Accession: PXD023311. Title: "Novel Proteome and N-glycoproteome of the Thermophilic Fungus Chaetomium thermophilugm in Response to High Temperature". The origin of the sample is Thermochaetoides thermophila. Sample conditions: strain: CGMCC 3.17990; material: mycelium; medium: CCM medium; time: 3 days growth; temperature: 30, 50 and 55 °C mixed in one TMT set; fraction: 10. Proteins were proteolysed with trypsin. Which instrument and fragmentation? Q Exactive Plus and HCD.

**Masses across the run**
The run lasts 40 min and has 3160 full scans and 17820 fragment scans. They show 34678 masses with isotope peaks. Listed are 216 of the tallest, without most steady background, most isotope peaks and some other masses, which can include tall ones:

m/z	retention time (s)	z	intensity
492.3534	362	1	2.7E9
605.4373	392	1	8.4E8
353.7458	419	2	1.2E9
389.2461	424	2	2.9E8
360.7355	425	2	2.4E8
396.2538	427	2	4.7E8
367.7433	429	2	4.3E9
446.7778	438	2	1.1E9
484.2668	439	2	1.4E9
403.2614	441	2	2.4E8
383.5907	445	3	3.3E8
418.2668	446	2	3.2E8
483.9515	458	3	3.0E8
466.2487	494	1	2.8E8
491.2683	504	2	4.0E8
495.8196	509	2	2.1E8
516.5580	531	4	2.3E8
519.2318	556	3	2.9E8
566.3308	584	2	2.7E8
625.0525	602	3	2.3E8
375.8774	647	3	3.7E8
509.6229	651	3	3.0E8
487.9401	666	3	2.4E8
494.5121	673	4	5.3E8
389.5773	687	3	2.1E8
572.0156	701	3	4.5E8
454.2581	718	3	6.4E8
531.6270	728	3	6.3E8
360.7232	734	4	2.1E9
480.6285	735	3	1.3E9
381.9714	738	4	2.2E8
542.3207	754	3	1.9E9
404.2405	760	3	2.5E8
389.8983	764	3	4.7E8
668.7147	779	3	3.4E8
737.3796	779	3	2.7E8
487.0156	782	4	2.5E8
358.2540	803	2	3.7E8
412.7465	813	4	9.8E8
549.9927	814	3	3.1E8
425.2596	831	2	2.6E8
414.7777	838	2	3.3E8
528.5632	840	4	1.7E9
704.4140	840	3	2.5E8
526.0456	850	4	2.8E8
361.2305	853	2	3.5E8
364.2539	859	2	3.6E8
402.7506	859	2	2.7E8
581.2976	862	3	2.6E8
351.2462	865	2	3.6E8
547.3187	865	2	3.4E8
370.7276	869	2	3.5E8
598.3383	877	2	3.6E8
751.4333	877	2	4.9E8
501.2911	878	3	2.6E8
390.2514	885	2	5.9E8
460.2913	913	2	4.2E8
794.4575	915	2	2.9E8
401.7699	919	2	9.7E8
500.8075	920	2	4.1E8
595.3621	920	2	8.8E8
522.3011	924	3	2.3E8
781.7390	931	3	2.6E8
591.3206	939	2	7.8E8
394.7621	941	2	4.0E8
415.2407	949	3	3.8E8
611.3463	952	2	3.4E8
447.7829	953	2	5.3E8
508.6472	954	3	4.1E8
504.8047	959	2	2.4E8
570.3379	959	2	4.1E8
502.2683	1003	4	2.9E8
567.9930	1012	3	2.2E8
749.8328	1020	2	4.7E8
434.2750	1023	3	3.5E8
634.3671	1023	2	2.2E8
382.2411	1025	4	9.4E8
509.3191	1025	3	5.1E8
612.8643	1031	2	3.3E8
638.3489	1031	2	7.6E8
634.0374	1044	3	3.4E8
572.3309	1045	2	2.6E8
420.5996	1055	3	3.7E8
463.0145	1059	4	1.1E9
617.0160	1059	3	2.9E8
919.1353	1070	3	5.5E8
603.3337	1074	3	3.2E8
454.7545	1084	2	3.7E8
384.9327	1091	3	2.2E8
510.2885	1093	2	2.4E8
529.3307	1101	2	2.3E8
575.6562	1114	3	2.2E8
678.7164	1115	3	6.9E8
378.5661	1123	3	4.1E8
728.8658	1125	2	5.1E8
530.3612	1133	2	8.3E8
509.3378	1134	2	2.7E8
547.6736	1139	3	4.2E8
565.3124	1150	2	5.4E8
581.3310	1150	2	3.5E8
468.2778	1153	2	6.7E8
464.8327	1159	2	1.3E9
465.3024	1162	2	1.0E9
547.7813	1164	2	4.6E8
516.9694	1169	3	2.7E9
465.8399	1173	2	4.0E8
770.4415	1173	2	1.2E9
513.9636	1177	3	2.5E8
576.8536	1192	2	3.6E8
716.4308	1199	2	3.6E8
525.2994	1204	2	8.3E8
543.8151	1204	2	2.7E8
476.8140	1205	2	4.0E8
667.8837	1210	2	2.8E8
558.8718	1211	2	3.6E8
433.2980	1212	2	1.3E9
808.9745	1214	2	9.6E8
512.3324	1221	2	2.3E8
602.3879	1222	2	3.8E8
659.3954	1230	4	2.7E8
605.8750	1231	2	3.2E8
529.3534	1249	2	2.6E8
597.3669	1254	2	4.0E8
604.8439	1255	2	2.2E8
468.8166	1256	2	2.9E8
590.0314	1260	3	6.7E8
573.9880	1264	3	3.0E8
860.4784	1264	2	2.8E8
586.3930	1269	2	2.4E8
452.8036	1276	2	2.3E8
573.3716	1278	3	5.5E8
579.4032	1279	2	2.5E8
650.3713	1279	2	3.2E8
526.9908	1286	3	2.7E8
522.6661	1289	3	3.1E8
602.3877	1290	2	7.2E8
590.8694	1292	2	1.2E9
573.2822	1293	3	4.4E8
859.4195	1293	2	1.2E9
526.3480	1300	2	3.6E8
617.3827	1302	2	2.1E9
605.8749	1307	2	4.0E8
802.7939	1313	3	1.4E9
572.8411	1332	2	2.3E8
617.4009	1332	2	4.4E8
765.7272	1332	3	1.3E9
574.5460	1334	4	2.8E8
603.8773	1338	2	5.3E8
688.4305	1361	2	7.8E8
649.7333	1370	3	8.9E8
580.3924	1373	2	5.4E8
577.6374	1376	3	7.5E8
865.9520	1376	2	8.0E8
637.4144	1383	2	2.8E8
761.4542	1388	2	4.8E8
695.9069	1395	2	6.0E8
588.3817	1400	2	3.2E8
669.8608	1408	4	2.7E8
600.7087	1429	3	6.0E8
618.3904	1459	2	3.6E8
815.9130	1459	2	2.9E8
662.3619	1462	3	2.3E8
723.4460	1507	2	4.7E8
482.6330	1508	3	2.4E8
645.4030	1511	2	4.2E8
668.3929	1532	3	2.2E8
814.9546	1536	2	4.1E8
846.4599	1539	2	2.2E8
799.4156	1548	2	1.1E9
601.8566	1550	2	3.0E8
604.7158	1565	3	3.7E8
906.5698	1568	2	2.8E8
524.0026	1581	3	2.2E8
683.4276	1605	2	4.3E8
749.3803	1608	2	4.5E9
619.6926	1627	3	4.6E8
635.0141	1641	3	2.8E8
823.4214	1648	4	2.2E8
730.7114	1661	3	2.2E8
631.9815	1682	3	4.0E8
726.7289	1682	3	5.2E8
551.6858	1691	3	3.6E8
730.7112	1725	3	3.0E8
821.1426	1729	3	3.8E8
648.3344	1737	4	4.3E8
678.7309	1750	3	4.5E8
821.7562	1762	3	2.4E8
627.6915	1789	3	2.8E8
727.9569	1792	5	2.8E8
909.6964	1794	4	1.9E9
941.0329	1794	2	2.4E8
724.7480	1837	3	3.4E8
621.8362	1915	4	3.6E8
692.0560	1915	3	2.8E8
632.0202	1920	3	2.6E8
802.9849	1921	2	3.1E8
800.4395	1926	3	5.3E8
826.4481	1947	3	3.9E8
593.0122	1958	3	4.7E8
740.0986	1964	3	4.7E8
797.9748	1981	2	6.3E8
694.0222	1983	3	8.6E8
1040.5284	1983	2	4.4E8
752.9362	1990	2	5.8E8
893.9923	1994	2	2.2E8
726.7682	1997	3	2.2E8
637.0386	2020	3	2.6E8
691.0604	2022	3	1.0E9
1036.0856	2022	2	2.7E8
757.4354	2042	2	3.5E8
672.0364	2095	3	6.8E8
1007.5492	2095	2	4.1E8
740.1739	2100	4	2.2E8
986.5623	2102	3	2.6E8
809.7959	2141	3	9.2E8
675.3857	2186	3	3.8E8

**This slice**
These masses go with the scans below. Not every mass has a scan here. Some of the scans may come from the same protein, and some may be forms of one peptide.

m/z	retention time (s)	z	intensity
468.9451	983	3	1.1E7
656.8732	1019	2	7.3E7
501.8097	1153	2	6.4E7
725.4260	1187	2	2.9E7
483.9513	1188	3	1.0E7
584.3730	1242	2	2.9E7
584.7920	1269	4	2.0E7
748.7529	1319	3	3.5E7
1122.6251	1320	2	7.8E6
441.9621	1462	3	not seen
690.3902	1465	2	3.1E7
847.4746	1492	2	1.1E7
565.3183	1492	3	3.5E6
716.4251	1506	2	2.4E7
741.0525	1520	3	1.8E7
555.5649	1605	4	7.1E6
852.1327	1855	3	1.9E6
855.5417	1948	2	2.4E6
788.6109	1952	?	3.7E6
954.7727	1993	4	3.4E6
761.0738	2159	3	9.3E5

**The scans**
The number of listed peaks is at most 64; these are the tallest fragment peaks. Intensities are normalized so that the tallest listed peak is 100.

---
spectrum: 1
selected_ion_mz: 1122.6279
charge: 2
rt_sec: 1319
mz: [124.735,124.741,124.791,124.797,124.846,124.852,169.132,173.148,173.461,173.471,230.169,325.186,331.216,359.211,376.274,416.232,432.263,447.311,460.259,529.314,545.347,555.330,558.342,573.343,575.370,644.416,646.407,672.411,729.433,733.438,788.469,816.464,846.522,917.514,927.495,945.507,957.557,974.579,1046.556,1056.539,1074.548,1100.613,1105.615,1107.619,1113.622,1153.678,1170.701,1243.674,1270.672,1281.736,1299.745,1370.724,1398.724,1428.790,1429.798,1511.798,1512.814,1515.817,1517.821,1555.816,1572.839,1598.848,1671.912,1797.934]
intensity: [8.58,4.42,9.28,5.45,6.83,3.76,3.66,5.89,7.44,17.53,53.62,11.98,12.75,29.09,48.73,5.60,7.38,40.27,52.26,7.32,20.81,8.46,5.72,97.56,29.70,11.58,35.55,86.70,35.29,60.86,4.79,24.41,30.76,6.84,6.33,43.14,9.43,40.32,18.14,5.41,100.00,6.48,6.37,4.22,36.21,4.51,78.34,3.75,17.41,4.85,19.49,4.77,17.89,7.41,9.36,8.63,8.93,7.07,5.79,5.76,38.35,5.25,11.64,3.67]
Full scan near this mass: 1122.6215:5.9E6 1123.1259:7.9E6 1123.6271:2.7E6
Matched peaks: y1 +K(tmt) (376.274) | y2 +A (447.311) | y3 +Q (575.370) | y4 +A (646.407) | y5 +S (733.438) | y6 +L (846.522) | y7 +Q (974.579) | y9 +PV (1170.701) | y10 +E (1299.745) | y11 +E (1428.790) | y12 +S (1515.817) | y13 +G (1572.839) | y14 +V (1671.912) | b1 +(tmt)-E (359.211) | b2 +T (460.259) | b3 +L (573.343) | b4 +V (672.411) | b5 +G (729.433) | b6 +S (816.464) | b7 +E (945.507) | b8 +E (1074.548) | b10 +PV (1270.672) | b11 +Q (1398.724) | b12 +L (1511.798) | b13 +S (1598.848) | b15 +AQ (1797.934) | y3-NH3 (558.342) | y7-NH3 (957.557) | y9-NH3 (1153.678) | y10-H2O (1281.736) | y13-NH3 (1555.816) | b3-H2O (555.330) | b7-H2O (927.495) | b8-H2O (1056.539) | a1 (331.216) | a2 (432.263) | a3 (545.347) | a4 (644.416) | a6 (788.469) | a7 (917.514) | a8 (1046.556) | a11 (1370.724) | parent-H2O 2+ (1113.622) | internal-PVQ (325.186) | intact tag (230.169) | y11 isotope (1429.798) | b12 isotope (1512.814)
Proposed sequence: (tmt)-ETLVGSEEPVQLSAQAK(tmt) (0.99)
Source protein: Mitochondrial aspartate-glutamate transporter AGC1 (CTHT_0052990, G0SDU1, Chaetomium thermophilum)

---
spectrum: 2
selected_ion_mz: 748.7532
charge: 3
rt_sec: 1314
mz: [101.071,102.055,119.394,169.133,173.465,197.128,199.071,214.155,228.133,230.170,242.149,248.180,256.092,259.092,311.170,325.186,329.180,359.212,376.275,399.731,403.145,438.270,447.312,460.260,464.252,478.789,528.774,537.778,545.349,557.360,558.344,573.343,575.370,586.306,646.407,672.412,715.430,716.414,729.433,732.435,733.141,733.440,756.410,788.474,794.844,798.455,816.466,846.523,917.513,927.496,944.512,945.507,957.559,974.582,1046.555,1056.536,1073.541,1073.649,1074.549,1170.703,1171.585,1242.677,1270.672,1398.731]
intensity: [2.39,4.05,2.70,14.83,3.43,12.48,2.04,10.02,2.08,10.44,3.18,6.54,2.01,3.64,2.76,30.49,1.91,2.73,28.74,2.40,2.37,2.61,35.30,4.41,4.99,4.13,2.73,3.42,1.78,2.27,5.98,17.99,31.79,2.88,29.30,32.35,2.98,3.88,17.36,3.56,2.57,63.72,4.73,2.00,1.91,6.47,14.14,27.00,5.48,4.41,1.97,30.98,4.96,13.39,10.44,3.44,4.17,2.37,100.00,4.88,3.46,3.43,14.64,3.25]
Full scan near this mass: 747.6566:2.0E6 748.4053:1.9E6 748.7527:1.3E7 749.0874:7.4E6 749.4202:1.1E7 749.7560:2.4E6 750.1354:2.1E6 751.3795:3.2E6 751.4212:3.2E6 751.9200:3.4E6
The same neutral mass as scan 1, in a different charge state and at about the same time. Shared peaks include that scan's y1, y2, y3, y4, y5, y6, y7 and y9.
Matched peaks: y1 +K(tmt) (376.275) | y2 +A (447.312) | y3 +Q (575.370) | y4 +A (646.407) | y5 +S (733.440) | y6 +L (846.523) | y7 +Q (974.582) | y8 +V (1073.649) | y9 +P (1170.703) | b1 +(tmt)-E (359.212) | b2 +T (460.260) | b3 +L (573.343) | b4 +V (672.412) | b5 +G (729.433) | b6 +S (816.466) | b7 +E (945.507) | b8 +E (1074.549) | b10 +PV (1270.672) | b11 +Q (1398.731) | y3-H2O (557.360) | y3-NH3 (558.344) | y5-H2O (715.430) | y5-NH3 (716.414) | y7-NH3 (957.559) | y7-H2O 2+ (478.789) | b6-H2O (798.455) | b7-H2O (927.496) | b8-H2O (1056.536) | a3 (545.349) | a6 (788.474) | a7 (917.513) | a8 (1046.555) | a10 (1242.677) | internal-PV-CO (169.133) | internal-PV (197.128) | internal-QL-CO (214.155) | internal-VQ (228.133) | internal-QL (242.149) | internal-EE (259.092) | internal-QLS-H2O (311.170) | internal-PVQ (325.186) | internal-QLS (329.180) | internal-GSEE (403.145) | internal-PVQL (438.270) | imm. Q (101.071) | imm. E (102.055) | intact tag (230.170)
Proposed sequence: (tmt)-ETLVGSEEPVQLSAQAK(tmt) (0.99)
Source protein: Mitochondrial aspartate-glutamate transporter AGC1 (CTHT_0052990, G0SDU1, Chaetomium thermophilum)

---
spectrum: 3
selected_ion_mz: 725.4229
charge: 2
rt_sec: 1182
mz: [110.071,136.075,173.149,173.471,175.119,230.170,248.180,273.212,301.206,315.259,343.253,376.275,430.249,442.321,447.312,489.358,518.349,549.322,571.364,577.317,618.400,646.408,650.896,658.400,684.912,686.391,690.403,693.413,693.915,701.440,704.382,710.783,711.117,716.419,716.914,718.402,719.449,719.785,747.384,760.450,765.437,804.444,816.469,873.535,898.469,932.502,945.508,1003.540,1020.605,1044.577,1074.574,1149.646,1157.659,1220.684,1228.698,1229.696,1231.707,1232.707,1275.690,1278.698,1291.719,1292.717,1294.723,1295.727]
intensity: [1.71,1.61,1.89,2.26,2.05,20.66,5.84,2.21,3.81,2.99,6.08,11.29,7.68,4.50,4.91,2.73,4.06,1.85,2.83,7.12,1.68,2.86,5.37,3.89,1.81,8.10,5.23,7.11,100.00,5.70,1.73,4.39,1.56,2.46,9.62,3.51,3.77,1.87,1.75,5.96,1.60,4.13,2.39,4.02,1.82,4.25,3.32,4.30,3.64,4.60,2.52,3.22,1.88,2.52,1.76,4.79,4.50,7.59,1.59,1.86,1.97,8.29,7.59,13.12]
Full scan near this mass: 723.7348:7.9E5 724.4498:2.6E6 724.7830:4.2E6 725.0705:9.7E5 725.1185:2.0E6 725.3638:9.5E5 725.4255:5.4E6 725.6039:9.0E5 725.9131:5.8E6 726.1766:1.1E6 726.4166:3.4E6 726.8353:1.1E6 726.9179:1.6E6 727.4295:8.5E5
Matched peaks: y1 +K(tmt) (376.275) | y2 +A (447.312) | y3 +A (518.349) | y4 +Q (646.408) | y5 +N (760.450) | y6 +L (873.535) | y7 +F (1020.605) | y8 +E (1149.646) | b1 +(tmt)-A (301.206) | b2 +E (430.249) | b3 +F (577.317) | b4 +L (690.403) | b5 +N (804.444) | b6 +Q (932.502) | b7 +A (1003.540) | b8 +A (1074.574) | a1 (273.212) | a3 (549.322) | parent-H2O 2+ (716.419) | parent-NH3 2+ (716.914) | intact tag (230.170)
Proposed sequence: (tmt)-AEFLNQAAK(tmt) (0.99)
Source protein: Mitochondrial aspartate-glutamate transporter AGC1 (CTHT_0052990, G0SDU1, Chaetomium thermophilum)

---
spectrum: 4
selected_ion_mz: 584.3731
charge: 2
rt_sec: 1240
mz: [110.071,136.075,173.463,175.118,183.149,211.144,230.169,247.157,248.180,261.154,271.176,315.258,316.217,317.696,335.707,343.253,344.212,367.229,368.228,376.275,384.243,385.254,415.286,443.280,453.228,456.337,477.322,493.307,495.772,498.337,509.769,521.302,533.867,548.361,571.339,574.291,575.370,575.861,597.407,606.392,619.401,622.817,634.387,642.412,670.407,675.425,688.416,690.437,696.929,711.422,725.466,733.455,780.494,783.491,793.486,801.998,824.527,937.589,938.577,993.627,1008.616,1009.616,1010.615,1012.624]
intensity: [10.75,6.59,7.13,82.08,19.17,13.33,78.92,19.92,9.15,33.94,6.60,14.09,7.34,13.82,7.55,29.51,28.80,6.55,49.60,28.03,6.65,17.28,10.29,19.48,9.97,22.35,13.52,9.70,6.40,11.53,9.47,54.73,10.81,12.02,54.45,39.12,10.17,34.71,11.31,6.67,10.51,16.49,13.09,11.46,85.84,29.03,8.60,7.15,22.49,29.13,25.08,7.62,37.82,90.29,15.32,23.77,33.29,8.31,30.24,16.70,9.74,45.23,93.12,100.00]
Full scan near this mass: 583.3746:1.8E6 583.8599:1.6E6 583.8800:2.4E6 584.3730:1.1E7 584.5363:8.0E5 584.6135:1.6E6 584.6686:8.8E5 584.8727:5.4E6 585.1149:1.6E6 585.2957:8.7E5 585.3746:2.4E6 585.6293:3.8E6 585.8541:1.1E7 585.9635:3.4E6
Matched peaks: y1 +R (175.118) | y3 +PL (385.254) | y4 +L (498.337) | y5 +V (597.407) | y6 +Q (725.466) | y7 +V (824.527) | b1 +(tmt)-N (344.212) | b2 +V (443.280) | b3 +Q (571.339) | b4 +V (670.407) | b5 +L (783.491) | b7 +PL (993.627) | y2-NH3 (271.176) | y3-NH3 (368.228) | a1 (316.217) | a2 (415.286) | a4 (642.412) | parent-H2O 2+ (575.370) | parent-NH3 2+ (575.861) | intact tag (230.169)
Proposed sequence: (tmt)-NVQVLPLR (0.99)
Source protein: Small ribosomal subunit protein mS29 (CTHT_0057250, G0SCH5, Chaetomium thermophilum)

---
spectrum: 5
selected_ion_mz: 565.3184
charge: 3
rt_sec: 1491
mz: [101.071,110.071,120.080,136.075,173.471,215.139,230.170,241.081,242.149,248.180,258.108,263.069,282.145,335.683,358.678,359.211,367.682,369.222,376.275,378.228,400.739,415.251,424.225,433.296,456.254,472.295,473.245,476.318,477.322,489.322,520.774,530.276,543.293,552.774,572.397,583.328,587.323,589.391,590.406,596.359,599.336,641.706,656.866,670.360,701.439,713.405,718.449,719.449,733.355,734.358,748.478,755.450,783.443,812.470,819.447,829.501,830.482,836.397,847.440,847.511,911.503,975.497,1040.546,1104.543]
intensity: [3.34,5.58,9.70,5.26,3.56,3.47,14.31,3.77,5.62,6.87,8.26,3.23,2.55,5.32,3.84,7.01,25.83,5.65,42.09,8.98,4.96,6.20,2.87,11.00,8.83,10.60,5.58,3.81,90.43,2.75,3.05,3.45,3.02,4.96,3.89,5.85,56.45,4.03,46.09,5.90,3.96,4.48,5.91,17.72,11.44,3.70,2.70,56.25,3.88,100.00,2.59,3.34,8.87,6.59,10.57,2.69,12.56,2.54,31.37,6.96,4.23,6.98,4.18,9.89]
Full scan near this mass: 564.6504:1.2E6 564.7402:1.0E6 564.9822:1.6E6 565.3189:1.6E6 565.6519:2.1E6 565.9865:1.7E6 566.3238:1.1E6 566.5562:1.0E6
Matched peaks: y1 +K(tmt) (376.275) | y2 +T (477.322) | y3 +L (590.406) | y4 +E (719.449) | y5 +Q (847.511) | b1 +(tmt)-E (359.211) | b2 +I (472.295) | b3 +D (587.323) | b4 +M(ox) (734.358) | b5 +L (847.440) | b6 +Q (975.497) | b7 +E (1104.543) | y3-H2O (572.397) | y4-H2O (701.439) | y5-H2O (829.501) | y5-NH3 (830.482) | y5-H2O 2+ (415.251) | b4-CH4SO (670.360) | b5-CH4SO (783.443) | b6-CH4SO (911.503) | b7-CH4SO (1040.546) | a5 (819.447) | internal-LT (215.139) | internal-LQ (242.149) | internal-QE (258.108) | internal-DM(ox) (263.069) | imm. Q (101.071) | intact tag (230.170)
Proposed sequence: (tmt)-EIDM(ox)LQELTK(tmt) (0.99)
Source protein: NADH dehydrogenase [ubiquinone] flavoprotein 1, mitochondrial (CTHT_0040970, G0SA46, Chaetomium thermophilum)

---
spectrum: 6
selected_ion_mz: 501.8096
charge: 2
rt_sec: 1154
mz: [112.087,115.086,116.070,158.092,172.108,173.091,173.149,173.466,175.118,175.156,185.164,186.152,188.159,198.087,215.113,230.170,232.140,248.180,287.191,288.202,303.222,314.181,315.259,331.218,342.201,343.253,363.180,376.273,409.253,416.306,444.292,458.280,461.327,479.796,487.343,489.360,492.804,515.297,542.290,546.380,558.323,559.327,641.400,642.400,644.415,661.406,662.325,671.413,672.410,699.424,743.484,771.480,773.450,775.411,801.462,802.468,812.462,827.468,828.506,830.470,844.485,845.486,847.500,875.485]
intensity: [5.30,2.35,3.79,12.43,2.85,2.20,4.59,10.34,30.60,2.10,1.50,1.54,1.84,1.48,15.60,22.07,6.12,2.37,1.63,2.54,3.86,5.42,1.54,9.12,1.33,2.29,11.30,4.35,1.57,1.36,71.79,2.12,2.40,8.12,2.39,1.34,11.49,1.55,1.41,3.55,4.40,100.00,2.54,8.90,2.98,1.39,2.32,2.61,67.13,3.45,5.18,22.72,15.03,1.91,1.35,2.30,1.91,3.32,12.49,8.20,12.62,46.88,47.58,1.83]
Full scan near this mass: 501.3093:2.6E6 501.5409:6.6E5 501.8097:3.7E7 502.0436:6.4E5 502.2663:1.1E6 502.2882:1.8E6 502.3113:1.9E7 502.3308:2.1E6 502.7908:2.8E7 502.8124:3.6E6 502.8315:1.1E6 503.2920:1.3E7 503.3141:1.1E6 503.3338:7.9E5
Matched peaks: y1 +R (175.118) | y2 +G (232.140) | y4 +LV (444.292) | b1 +(tmt)-T (331.218) | b3 +LD (559.327) | b4 +L (672.410) | b5 +V (771.480) | b6 +G (828.506) | y1-NH3 (158.092) | y2-NH3 (215.113) | y3-NH3 (314.181) | y5-NH3 (542.290) | a1 (303.222) | a2 (416.306) | a4 (644.415) | a5 (743.484) | parent-H2O 2+ (492.804) | internal-LDL (342.201) | imm. R-NH3 (112.087) | intact tag (230.170)
Proposed sequence: (tmt)-TLDLVGR (0.40); else (tmt)-TIDLVGR (0.40)
Source protein: Putative dihydroorotate protein (CTHT_0037330, G0S7X5, Chaetomium thermophilum), if the peptide is right
Looks chimeric with: (tmt)-LLADGMR, 2+, precursor 502.79. Ions: y3 (363.180) | b4 (642.400) | y6 (662.325) | b5 (699.424)

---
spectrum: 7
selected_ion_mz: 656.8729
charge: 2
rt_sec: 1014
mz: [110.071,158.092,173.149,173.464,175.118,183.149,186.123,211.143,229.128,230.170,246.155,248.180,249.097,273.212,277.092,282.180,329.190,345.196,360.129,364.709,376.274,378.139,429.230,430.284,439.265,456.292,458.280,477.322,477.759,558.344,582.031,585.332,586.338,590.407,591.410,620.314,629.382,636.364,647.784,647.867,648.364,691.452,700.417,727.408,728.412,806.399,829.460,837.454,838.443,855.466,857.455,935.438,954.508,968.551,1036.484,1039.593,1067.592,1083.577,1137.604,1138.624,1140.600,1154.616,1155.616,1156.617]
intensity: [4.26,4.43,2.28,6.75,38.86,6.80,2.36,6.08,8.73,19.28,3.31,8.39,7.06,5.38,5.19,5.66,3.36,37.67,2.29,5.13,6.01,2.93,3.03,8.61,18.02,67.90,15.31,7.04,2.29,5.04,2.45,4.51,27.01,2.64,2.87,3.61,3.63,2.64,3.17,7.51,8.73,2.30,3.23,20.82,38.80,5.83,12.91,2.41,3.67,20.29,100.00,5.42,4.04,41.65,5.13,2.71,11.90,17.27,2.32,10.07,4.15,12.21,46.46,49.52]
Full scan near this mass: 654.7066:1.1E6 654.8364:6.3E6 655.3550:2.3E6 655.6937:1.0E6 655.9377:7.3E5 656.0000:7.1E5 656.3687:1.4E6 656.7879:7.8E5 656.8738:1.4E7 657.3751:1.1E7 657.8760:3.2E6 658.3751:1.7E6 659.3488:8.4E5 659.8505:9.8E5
Matched peaks: y1 +R (175.118) | y2 +A (246.155) | y4 +PL (456.292) | y5 +E (585.332) | y7 +AA (727.408) | y8 +Q (855.466) | y9 +L (968.551) | b1 +(tmt)-D (345.196) | b2 +L (458.280) | b3 +Q (586.338) | b5 +AA (728.412) | b6 +E (857.455) | b7 +P (954.508) | b8 +L (1067.592) | b9 +A (1138.624) | y1-NH3 (158.092) | y2-NH3 (229.128) | y4-NH3 (439.265) | y8-H2O (837.454) | y8-NH3 (838.443) | a2 (430.284) | a3 (558.344) | a5 (700.417) | a6 (829.460) | a8 (1039.593) | parent-H2O 2+ (647.867) | parent-NH3 2+ (648.364) | internal-PL-CO (183.149) | internal-PL (211.143) | internal-PLA (282.180) | intact tag (230.170)
Proposed sequence: (tmt)-DLQAAEPLAR (0.99)
Source protein: Putative dihydroorotate protein (CTHT_0037330, G0S7X5, Chaetomium thermophilum)

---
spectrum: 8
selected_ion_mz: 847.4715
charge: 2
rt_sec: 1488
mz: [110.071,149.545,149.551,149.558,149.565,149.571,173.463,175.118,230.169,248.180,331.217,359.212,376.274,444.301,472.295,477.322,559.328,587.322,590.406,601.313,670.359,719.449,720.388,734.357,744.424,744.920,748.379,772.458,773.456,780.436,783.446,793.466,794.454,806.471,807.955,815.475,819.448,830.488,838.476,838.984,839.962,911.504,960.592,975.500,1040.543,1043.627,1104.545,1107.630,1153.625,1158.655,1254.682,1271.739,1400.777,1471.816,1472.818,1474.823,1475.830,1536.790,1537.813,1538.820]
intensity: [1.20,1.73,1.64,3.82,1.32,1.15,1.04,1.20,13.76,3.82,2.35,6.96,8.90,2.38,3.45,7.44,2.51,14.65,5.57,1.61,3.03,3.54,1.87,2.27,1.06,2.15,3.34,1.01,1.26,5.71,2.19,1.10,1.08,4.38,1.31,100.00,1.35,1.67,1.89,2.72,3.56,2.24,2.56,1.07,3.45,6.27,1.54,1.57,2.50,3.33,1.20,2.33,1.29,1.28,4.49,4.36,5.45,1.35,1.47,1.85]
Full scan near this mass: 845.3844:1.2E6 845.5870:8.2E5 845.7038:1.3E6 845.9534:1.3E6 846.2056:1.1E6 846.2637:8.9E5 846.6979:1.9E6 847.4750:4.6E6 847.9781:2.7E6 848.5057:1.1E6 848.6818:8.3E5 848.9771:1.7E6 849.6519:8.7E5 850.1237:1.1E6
The same neutral mass as scan 5, in a different charge state and at about the same time. Shared peaks include scan 5's b3, b4, b6, b7, y1, y2, y3 and y4.
Matched peaks: y1 +K(tmt) (376.274) | y2 +T (477.322) | y3 +L (590.406) | y4 +E (719.449) | y6 +LQ (960.592) | y7 +M(ox) (1107.630) | b1 +(tmt)-E (359.212) | b2 +I (472.295) | b3 +D (587.322) | b4 +M(ox) (734.357) | b6 +LQ (975.500) | b7 +E (1104.545) | y5-NH3 (830.488) | y7-CH4SO (1043.627) | y8-CH4SO (1158.655) | y9-CH4SO (1271.739) | b4-CH4SO (670.359) | b5-CH4SO (783.446) | b6-CH4SO (911.504) | b7-CH4SO (1040.543) | b8-CH4SO (1153.625) | b9-CH4SO (1254.682) | a1 (331.217) | a2 (444.301) | a3 (559.328) | parent-CH4SO 2+ (815.475) | parent-H2O 2+ (838.476) | intact tag (230.169) | parent-H2O 2+ isotope (838.984)
Proposed sequence: (tmt)-EIDM(ox)LQELTK(tmt) (0.99)
Source protein: NADH dehydrogenase [ubiquinone] flavoprotein 1, mitochondrial (CTHT_0040970, G0SA46, Chaetomium thermophilum)

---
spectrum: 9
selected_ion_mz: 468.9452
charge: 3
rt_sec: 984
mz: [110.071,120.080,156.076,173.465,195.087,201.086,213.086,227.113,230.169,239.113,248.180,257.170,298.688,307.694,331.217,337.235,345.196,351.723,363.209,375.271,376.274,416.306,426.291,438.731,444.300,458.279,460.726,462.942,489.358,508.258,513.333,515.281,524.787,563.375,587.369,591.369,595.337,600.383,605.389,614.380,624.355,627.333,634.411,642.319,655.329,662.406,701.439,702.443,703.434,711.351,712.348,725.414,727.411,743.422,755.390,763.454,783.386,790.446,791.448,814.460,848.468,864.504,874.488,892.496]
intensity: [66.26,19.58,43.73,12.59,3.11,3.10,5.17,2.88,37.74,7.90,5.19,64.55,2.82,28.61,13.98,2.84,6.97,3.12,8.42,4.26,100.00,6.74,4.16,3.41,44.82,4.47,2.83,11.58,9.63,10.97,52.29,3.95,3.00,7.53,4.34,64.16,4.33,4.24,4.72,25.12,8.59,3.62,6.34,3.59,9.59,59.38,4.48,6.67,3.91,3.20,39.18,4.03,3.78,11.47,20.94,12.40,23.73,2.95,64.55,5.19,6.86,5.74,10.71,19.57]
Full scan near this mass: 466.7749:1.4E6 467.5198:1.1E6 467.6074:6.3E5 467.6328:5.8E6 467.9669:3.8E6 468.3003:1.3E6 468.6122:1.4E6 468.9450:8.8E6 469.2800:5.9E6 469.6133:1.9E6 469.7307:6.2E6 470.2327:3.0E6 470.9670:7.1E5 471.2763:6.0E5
Matched peaks: y1 +K(tmt) (376.274) | y2 +H (513.333) | y2 2+ (257.170) | y3 +T (614.380) | y3 2+ (307.694) | y4 +E (743.422) | y5 +A (814.460) | b1 +(tmt)-T (331.217) | b2 +I (444.300) | b3 +F (591.369) | b4 +A (662.406) | b5 +E (791.448) | b6 +T (892.496) | b7 2+ +H (515.281) | y3-H2O 2+ (298.688) | y4-H2O (725.414) | y4-H2O 2+ (363.209) | b2-H2O (426.291) | b6-H2O (874.488) | a2 (416.306) | a3 (563.375) | a4 (634.411) | a5 (763.454) | a6 (864.504) | parent-H2O 3+ (462.942) | internal-AE (201.086) | internal-TH (239.113) | imm. H (110.071) | imm. F (120.080) | intact tag (230.169)
Proposed sequence: (tmt)-TIFAETHK(tmt) (0.99)
Source protein: Hemerythrin-like domain-containing protein (CTHT_0055400, G0SC01, Chaetomium thermophilum)

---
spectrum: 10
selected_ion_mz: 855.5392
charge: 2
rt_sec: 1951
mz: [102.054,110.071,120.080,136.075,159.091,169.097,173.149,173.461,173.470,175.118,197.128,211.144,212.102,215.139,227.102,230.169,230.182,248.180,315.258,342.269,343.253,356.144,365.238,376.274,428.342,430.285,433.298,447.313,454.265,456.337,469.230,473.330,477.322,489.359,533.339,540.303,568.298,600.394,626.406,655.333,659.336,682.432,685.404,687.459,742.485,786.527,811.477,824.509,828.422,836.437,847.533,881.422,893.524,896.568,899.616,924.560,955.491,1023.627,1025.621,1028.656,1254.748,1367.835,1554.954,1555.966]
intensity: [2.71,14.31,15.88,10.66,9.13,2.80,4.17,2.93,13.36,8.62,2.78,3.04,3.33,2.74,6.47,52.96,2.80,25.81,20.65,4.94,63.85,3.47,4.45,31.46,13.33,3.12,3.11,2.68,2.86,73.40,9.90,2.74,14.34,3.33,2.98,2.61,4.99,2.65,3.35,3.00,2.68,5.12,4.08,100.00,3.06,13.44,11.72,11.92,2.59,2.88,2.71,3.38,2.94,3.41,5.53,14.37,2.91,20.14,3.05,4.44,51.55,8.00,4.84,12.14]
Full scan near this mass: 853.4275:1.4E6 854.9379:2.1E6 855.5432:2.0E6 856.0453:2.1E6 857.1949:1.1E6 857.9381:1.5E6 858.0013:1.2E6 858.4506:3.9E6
Matched peaks: y1 +K(tmt) (376.274) | y2 +T (477.322) | y4 +PL (687.459) | y5 +V (786.527) | y6 +L (899.616) | y7 +E (1028.656) | y9 +PE (1254.748) | y10 +I (1367.835) | b1 +(tmt)-I (343.253) | b2 +I (456.337) | b4 +PE (682.432) | b5 +E (811.477) | b6 +L (924.560) | b7 +V (1023.627) | a1 (315.258) | a2 (428.342) | a6 (896.568) | internal-VP (197.128) | internal-IP (211.144) | internal-LT (215.139) | internal-PE (227.102) | internal-PEE (356.144) | internal-IPEE (469.230) | internal-PEELV (568.298) | imm. E (102.054) | intact tag (230.169)
Proposed sequence: (tmt)-IIPEELVPLTK(tmt) (0.99)
Source protein: Catalase (CTHT_0024820, G0S5M7, Chaetomium thermophilum)

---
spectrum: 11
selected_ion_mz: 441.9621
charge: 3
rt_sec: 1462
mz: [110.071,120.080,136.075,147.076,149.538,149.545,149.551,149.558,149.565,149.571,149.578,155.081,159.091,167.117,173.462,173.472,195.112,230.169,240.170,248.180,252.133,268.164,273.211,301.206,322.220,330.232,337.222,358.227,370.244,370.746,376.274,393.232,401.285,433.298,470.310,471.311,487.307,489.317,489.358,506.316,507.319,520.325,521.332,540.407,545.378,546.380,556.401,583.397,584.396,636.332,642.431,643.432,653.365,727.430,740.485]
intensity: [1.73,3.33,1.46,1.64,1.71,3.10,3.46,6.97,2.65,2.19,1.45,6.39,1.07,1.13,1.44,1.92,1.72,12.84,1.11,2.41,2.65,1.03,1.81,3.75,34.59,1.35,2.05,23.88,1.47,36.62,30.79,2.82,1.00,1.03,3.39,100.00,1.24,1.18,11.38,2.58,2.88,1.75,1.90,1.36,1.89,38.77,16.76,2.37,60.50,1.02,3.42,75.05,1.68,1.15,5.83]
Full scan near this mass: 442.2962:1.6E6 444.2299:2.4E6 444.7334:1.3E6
Matched peaks: y1 +K(tmt) (376.274) | y2 +I (489.358) | y3 +G (546.380) | y4 +P (643.432) | y4 2+ (322.220) | y5 +P (740.485) | y5 2+ (370.746) | b1 +(tmt)-A (301.206) | b2 +G (358.227) | b3 +L (471.311) | b4 +I (584.396) | a1 (273.211) | a2 (330.232) | a4 (556.401) | internal-PG (155.081) | internal-PP-CO (167.117) | internal-PP (195.112) | internal-PPG (252.133) | internal-PGI (268.164) | intact tag (230.169)
Proposed sequence: (tmt)-AGLIPPGIK(tmt) (0.99)
Source protein: Putative dihydroorotate protein (CTHT_0037330, G0S7X5, Chaetomium thermophilum)

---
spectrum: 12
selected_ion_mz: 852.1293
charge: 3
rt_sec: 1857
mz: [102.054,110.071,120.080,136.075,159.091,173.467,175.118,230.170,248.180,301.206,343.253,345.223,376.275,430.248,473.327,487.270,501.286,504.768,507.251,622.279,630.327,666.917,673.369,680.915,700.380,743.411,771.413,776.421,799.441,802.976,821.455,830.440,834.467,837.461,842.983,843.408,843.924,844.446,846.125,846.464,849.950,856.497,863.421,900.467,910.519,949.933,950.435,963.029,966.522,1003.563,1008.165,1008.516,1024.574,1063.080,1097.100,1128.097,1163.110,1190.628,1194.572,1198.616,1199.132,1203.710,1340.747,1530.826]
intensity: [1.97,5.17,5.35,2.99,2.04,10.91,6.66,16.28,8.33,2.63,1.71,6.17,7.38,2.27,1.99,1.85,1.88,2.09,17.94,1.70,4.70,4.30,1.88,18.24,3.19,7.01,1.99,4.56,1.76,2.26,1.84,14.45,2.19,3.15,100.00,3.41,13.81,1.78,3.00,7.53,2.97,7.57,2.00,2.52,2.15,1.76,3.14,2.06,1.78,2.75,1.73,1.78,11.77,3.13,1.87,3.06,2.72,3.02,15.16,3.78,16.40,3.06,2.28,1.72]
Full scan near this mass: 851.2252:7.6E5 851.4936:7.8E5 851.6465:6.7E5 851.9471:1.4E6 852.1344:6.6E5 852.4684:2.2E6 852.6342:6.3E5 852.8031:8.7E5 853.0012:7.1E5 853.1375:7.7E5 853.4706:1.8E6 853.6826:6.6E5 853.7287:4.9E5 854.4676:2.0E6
Matched peaks: y1 +R (175.118) | y5 (507.251) | y6 +D (622.279) | y8 +QI (863.421) | y11 +PFS (1194.572) | y12 2+ +K(tmt) (776.421) | y13 2+ +F (849.950) | y15 2+ +LI (963.029) | y17 2+ +AE (1063.080) | b1 +(tmt)-A (301.206) | b2 +E (430.248) | b3 +A (501.286) | b4 +E (630.327) | b5 +L (743.411) | b6 +I (856.497) | b7 +F (1003.563) | b8 2+ +K(tmt) (680.915) | b10 2+ +PF (802.976) | b12 2+ +SQ (910.519) | b14 2+ +ID (1024.574) | b18 2+ (1190.628) | parent-H2O 3+ (846.125) | parent-NH3 3+ (846.464) | imm. E (102.054) | imm. F (120.080) | intact tag (230.170)
Proposed sequence: (tmt)-AEAELIFK(tmt)PFSQIDGSSTR (0.99)
Source protein: histidine kinase (CTHT_0002680, G0RZE5, Chaetomium thermophilum)

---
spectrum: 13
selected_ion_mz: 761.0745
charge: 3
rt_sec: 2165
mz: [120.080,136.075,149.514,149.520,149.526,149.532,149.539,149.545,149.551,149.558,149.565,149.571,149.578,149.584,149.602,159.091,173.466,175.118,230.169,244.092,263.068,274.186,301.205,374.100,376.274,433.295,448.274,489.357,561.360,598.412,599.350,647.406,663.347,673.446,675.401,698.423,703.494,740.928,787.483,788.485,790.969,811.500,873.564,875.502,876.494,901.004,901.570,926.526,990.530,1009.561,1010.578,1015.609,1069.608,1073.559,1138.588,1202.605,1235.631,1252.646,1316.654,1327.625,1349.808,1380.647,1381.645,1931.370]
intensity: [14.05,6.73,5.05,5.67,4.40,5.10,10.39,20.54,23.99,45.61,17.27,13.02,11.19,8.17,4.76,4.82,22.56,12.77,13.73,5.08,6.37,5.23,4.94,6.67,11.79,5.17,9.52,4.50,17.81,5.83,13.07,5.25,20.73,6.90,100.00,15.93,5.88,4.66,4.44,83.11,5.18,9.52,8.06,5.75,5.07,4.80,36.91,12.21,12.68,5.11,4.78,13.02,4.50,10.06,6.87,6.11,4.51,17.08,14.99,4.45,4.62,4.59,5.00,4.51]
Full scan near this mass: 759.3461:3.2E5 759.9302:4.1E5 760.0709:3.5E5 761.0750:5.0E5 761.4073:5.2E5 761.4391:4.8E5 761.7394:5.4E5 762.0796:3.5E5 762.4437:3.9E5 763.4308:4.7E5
Matched peaks: y1 +R (175.118) | y2 +V (274.186) | y5 +EM(ox)I (663.347) | y7 +LV (875.502) | y8 +D (990.530) | y11 +NEM(ox) (1380.647) | b1 +(tmt)-A (301.205) | b2 +F (448.274) | b3 +L (561.360) | b4 +N (675.401) | b5 +L (788.485) | b6 +I (901.570) | b7 +N (1015.609) | y5-CH4SO (599.350) | y7-CH4SO (811.500) | y8-CH4SO (926.526) | y9-CH4SO (1073.559) | y10-CH4SO (1202.605) | y11-CH4SO (1316.654) | a4 (647.406) | internal-NE (244.092) | internal-M(ox)D (263.068) | imm. F (120.080) | intact tag (230.169) | y11 isotope (1381.645)
Proposed sequence: (tmt)-AFLNLINEM(ox)DLVEM(ox)IVR (0.99)
Source protein: Mitochondrial aspartate-glutamate transporter AGC1 (CTHT_0052990, G0SDU1, Chaetomium thermophilum)

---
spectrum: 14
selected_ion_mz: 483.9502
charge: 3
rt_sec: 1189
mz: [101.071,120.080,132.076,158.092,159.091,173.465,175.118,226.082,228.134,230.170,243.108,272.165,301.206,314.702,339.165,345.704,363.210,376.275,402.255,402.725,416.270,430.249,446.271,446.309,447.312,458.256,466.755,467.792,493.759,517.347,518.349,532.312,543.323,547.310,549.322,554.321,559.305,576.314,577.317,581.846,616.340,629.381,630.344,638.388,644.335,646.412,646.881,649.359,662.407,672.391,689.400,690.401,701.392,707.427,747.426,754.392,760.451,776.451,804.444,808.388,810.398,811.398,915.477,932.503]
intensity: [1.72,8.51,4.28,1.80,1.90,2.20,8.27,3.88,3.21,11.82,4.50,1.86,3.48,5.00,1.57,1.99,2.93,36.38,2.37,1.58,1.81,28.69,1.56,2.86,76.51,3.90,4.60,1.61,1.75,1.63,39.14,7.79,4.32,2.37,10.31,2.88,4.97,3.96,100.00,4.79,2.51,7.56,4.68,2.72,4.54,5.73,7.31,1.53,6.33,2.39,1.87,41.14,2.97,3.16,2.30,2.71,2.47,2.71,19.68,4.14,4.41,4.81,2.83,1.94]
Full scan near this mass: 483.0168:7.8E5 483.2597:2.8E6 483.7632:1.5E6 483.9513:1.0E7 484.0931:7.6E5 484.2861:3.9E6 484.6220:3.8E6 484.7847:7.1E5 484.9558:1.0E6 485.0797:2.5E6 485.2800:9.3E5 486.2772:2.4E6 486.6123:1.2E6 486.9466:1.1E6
Same neutral mass as scan 3, in a different charge state and at about the same time. Shared peaks include scan 3's b4, b5, b6, y1, y2, y3, y4 and y5.
Matched peaks: y1 +K(tmt) (376.275) | y2 +A (447.312) | y3 +A (518.349) | y4 +Q (646.412) | y5 +N (760.451) | b1 +(tmt)-A (301.206) | b2 +E (430.249) | b3 +F (577.317) | b4 +L (690.401) | b5 +N (804.444) | b6 +Q (932.503) | y4-NH3 (629.381) | b3-H2O (559.305) | b4-H2O (672.391) | b6-NH3 (915.477) | a2 (402.255) | a3 (549.322) | a4 (662.407) | a5 (776.451) | internal-LN (228.134) | internal-NQ (243.108) | imm. Q (101.071) | imm. F (120.080) | intact tag (230.170)
Proposed sequence: (tmt)-AEFLNQAAK(tmt) (0.90)
Source protein: Mitochondrial aspartate-glutamate transporter AGC1 (CTHT_0052990, G0SDU1, Chaetomium thermophilum)

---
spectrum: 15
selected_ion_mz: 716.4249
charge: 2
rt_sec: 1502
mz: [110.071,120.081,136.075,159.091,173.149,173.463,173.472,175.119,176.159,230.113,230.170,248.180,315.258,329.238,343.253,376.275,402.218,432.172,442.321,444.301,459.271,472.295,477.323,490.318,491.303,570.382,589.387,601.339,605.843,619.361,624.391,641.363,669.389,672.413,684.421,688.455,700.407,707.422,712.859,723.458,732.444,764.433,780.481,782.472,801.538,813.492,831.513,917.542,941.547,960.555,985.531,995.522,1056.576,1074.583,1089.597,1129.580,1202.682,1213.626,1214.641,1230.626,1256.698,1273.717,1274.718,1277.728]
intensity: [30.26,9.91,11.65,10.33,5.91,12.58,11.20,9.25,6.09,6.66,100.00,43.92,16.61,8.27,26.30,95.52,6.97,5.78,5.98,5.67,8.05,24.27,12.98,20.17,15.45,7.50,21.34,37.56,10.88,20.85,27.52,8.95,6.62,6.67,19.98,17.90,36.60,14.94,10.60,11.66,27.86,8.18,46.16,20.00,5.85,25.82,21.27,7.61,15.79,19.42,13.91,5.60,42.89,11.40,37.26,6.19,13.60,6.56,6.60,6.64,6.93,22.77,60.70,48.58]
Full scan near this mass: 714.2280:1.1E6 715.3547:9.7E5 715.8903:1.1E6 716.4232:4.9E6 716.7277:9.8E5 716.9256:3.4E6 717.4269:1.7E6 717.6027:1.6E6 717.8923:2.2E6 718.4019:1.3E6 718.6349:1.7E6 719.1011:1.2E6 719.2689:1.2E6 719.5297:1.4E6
Matched peaks: y1 +K(tmt) (376.275) | y2 +D (491.303) | y3 +Q (619.361) | y4 +L (732.444) | y5 +V (831.513) | y6 +E (960.555) | y7 +E (1089.597) | b1 +(tmt)-I (343.253) | b2 +E (472.295) | b3 +E (601.339) | b4 +V (700.407) | b5 +L (813.492) | b6 +Q (941.547) | b7 +D (1056.576) | a1 (315.258) | a2 (444.301) | a4 (672.413) | parent-H2O 2+ (707.422) | intact tag (230.170)
Proposed sequence: (tmt)-IEEVLQDK(tmt) (0.99)
Source protein: Hemerythrin-like domain-containing protein (CTHT_0055400, G0SC01, Chaetomium thermophilum)

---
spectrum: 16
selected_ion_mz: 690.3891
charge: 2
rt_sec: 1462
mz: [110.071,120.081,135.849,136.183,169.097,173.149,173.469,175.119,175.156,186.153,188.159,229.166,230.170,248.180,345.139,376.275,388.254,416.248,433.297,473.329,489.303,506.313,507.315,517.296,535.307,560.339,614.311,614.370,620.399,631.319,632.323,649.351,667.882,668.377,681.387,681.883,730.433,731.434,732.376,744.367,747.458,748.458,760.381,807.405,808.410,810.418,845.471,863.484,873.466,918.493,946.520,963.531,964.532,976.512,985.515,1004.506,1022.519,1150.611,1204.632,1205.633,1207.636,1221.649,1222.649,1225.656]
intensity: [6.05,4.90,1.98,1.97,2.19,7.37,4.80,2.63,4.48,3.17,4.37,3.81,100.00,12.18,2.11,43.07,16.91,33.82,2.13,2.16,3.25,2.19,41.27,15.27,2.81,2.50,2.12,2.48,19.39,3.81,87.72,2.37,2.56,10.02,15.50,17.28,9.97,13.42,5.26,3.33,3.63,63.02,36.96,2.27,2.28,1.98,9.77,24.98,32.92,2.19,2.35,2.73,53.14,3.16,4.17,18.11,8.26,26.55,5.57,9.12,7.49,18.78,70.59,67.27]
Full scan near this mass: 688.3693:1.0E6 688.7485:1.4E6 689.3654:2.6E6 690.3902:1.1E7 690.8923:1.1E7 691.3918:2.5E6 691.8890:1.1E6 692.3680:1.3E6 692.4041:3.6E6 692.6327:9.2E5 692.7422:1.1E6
Matched peaks: y1 +K(tmt) (376.275) | y2 +M (507.315) | y3 +I (620.399) | y4 +Q (748.458) | y5 +D (863.484) | y6 +T (964.532) | b1 +(tmt)-W (416.248) | b2 +T (517.296) | b3 +D (632.323) | b4 +Q (760.381) | b5 +I (873.466) | b6 +M (1004.506) | y4-NH3 (731.434) | y5-H2O (845.471) | y6-H2O (946.520) | b3-H2O (614.311) | a1 (388.254) | a2 (489.303) | a6 (976.512) | parent-H2O 2+ (681.387) | parent-NH3 2+ (681.883) | internal-TDQ (345.139) | intact tag (230.170)
Proposed sequence: (tmt)-WTDQIMK(tmt) (0.99)
Source protein: NADH dehydrogenase [ubiquinone] flavoprotein 1, mitochondrial (CTHT_0040970, G0SA46, Chaetomium thermophilum)

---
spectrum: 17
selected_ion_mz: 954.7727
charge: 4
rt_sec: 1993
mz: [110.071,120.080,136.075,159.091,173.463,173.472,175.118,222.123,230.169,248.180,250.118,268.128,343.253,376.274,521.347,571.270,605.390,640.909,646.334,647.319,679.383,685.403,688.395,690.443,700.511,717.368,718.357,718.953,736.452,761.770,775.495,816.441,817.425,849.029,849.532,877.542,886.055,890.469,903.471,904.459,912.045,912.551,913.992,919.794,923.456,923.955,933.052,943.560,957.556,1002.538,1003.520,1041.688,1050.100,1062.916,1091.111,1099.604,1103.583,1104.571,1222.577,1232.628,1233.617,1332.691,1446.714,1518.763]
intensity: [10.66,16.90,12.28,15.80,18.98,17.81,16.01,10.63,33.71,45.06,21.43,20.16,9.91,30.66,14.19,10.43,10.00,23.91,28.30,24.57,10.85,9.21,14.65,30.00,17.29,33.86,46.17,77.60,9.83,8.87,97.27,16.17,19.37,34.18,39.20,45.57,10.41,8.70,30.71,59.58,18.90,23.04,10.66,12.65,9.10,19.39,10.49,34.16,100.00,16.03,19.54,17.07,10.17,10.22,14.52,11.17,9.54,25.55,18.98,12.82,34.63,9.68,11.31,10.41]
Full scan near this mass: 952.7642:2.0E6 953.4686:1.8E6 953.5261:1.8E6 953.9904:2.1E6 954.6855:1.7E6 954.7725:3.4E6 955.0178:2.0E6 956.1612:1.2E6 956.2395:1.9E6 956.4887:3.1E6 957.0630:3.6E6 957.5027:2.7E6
Matched peaks: y1 +R (175.118) | y5 (646.334) | y6 +A (717.368) | y7 +V (816.441) | y8 +S (903.471) | y9 +V (1002.538) | y10 +T (1103.583) | y11 +E (1232.628) | y13 +N(deam)V (1446.714) | b1 +(tmt)-L (343.253) | b2 +K(tmt) (700.511) | b5 +PPF (1041.688) | b5 2+ (521.347) | b7 2+ +PA (605.390) | b8 2+ +A (640.909) | b9 2+ +V (690.443) | b10 2+ +G (718.953) | b11 2+ +L (775.495) | b12 2+ +F (849.029) | b13 2+ +G (877.542) | b14 2+ +C(cam) (957.556) | b17-H2O 2+ (1091.111) | internal-PSTVAN(deam) (571.270) | imm. F (120.080) | intact tag (230.169) | b12 2+ isotope (849.532)
Proposed sequence: (tmt)-LK(tmt)PPFPAAVGLFGC(cam)PSTVAN(deam)VETVSVAPTIC(cam)R at M+1 (0.50); else (tmt)-LK(tmt)PPFPAAVGLFGC(cam)PSTVANVETVSVAPTIC(cam)R at M+2 (0.40)
Source protein: NADH dehydrogenase [ubiquinone] flavoprotein 1, mitochondrial (CTHT_0040970, G0SA46, Chaetomium thermophilum)

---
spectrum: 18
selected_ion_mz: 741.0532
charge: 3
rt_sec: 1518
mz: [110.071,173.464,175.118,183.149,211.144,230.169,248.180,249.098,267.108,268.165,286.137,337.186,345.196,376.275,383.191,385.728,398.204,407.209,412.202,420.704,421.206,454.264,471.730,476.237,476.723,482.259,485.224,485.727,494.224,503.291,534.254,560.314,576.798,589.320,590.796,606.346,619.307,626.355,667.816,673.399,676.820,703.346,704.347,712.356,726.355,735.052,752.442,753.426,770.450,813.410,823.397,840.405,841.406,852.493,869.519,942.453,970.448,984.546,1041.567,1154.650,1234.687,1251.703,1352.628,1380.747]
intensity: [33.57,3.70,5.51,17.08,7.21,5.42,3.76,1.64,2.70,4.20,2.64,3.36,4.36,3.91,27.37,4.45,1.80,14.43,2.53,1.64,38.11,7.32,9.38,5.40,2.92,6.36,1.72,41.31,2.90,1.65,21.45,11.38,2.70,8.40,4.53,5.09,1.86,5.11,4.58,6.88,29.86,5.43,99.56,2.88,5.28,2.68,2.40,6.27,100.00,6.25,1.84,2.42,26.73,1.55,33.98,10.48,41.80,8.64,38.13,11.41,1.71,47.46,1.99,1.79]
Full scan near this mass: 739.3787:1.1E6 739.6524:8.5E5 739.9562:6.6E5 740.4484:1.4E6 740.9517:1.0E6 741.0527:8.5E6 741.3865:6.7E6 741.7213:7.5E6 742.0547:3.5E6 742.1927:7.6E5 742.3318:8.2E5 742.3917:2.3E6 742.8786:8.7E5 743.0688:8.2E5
Matched peaks: y1 +R (175.118) | y4 +SLQ (503.291) | y5 +G (560.314) | y6 +I (673.399) | y7 +P (770.450) | y7 2+ (385.728) | y8 +V (869.519) | y9 +D (984.546) | y10 +G (1041.567) | y11 +L (1154.650) | y12 +P (1251.703) | y12 2+ (626.355) | y13 +E (1380.747) | b1 +(tmt)-D (345.196) | b2 +M (476.237) | b3 +L (589.320) | b4 +D (704.347) | b5 +H (841.406) | b5 2+ (421.206) | b6 +E (970.448) | b6 2+ (485.727) | b7 2+ +P (534.254) | b8 2+ +L (590.796) | b9 2+ +G (619.307) | b10 +D (1352.628) | b10 2+ (676.820) | b11 2+ +V (726.355) | y7-H2O (752.442) | y7-NH3 (753.426) | y8-NH3 (852.493) | y12-NH3 (1234.687) | b5-H2O (823.397) | b5-H2O 2+ (412.202) | b6-H2O 2+ (476.723) | b10-H2O 2+ (667.816) | a5 (813.410) | a6 (942.453) | parent-H2O 3+ (735.052) | internal-PL-CO (183.149) | internal-PL (211.144) | internal-HE-H2O (249.098) | internal-HE (267.108) | internal-PLG (268.165) | internal-LGD (286.137) | internal-PLGD (383.191) | internal-PLGDV (482.259) | imm. H (110.071) | intact tag (230.169)
Proposed sequence: (tmt)-DMLDHEPLGDVPIGSLQR (0.99)
Source protein: Putative dihydroorotate protein (CTHT_0037330, G0S7X5, Chaetomium thermophilum)

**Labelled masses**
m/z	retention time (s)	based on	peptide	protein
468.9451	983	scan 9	(tmt)-TIFAETHK(tmt)	Hemerythrin-like domain-containing protein (G0SC01)
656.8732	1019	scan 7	(tmt)-DLQAAEPLAR	Putative dihydroorotate protein (G0S7X5)
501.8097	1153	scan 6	(tmt)-TLDLVGR (only a guess)	Putative dihydroorotate protein (G0S7X5), if the peptide is right
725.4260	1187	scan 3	(tmt)-AEFLNQAAK(tmt)	Mitochondrial aspartate-glutamate transporter AGC1 (G0SDU1)
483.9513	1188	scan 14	(tmt)-AEFLNQAAK(tmt)	Mitochondrial aspartate-glutamate transporter AGC1 (G0SDU1)
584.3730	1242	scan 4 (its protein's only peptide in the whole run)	(tmt)-NVQVLPLR	Small ribosomal subunit protein mS29 (G0SCH5) (rests on one peptide)
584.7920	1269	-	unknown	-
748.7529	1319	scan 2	(tmt)-ETLVGSEEPVQLSAQAK(tmt)	Mitochondrial aspartate-glutamate transporter AGC1 (G0SDU1)
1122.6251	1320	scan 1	(tmt)-ETLVGSEEPVQLSAQAK(tmt)	Mitochondrial aspartate-glutamate transporter AGC1 (G0SDU1)
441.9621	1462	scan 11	(tmt)-AGLIPPGIK(tmt)	Putative dihydroorotate protein (G0S7X5)
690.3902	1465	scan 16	(tmt)-WTDQIMK(tmt)	NADH dehydrogenase [ubiquinone] flavoprotein 1, mitochondrial (G0SA46)
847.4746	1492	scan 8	(tmt)-EIDM(ox)LQELTK(tmt)	NADH dehydrogenase [ubiquinone] flavoprotein 1, mitochondrial (G0SA46)
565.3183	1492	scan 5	(tmt)-EIDM(ox)LQELTK(tmt)	NADH dehydrogenase [ubiquinone] flavoprotein 1, mitochondrial (G0SA46)
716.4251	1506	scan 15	(tmt)-IEEVLQDK(tmt)	Hemerythrin-like domain-containing protein (G0SC01)
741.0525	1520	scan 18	(tmt)-DMLDHEPLGDVPIGSLQR	Putative dihydroorotate protein (G0S7X5)
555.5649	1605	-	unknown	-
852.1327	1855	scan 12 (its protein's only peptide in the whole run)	(tmt)-AEAELIFK(tmt)PFSQIDGSSTR	histidine kinase (G0RZE5) (rests on one peptide)
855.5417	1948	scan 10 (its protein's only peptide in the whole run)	(tmt)-IIPEELVPLTK(tmt)	Catalase (G0S5M7) (rests on one peptide)
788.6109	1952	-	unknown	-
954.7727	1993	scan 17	(tmt)-LK(tmt)PPFPAAVGLFGC(cam)PSTVAN(deam)VETVSVAPTIC(cam)R at M+1 (uncertain)	NADH dehydrogenase [ubiquinone] flavoprotein 1, mitochondrial (G0SA46)
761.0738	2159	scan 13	(tmt)-AFLNLINEM(ox)DLVEM(ox)IVR	Mitochondrial aspartate-glutamate transporter AGC1 (G0SDU1)

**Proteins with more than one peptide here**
- Scans 1, 2, 3, 13 and 14: 3 peptides of Mitochondrial aspartate-glutamate transporter AGC1 (CTHT_0052990, G0SDU1, Chaetomium thermophilum). These scans cover residues 15-31, 238-254 and 268-276 of its 698 residues.
- Scans 5, 8, 16 and 17: 3 peptides of NADH dehydrogenase [ubiquinone] flavoprotein 1, mitochondrial (CTHT_0040970, G0SA46, Chaetomium thermophilum). These scans cover residues 251-282, 417-423 and 434-443 of its 507 residues.
- Scans 7, 11 and 18: 3 peptides of Putative dihydroorotate protein (CTHT_0037330, G0S7X5, Chaetomium thermophilum). These scans cover residues 234-251, 305-314 and 373-381 of its 499 residues. Scan 6 may belong here too.
- Scans 9 and 15: 2 peptides of Hemerythrin-like domain-containing protein (CTHT_0055400, G0SC01, Chaetomium thermophilum). These scans cover residues 124-139 of its 307 residues.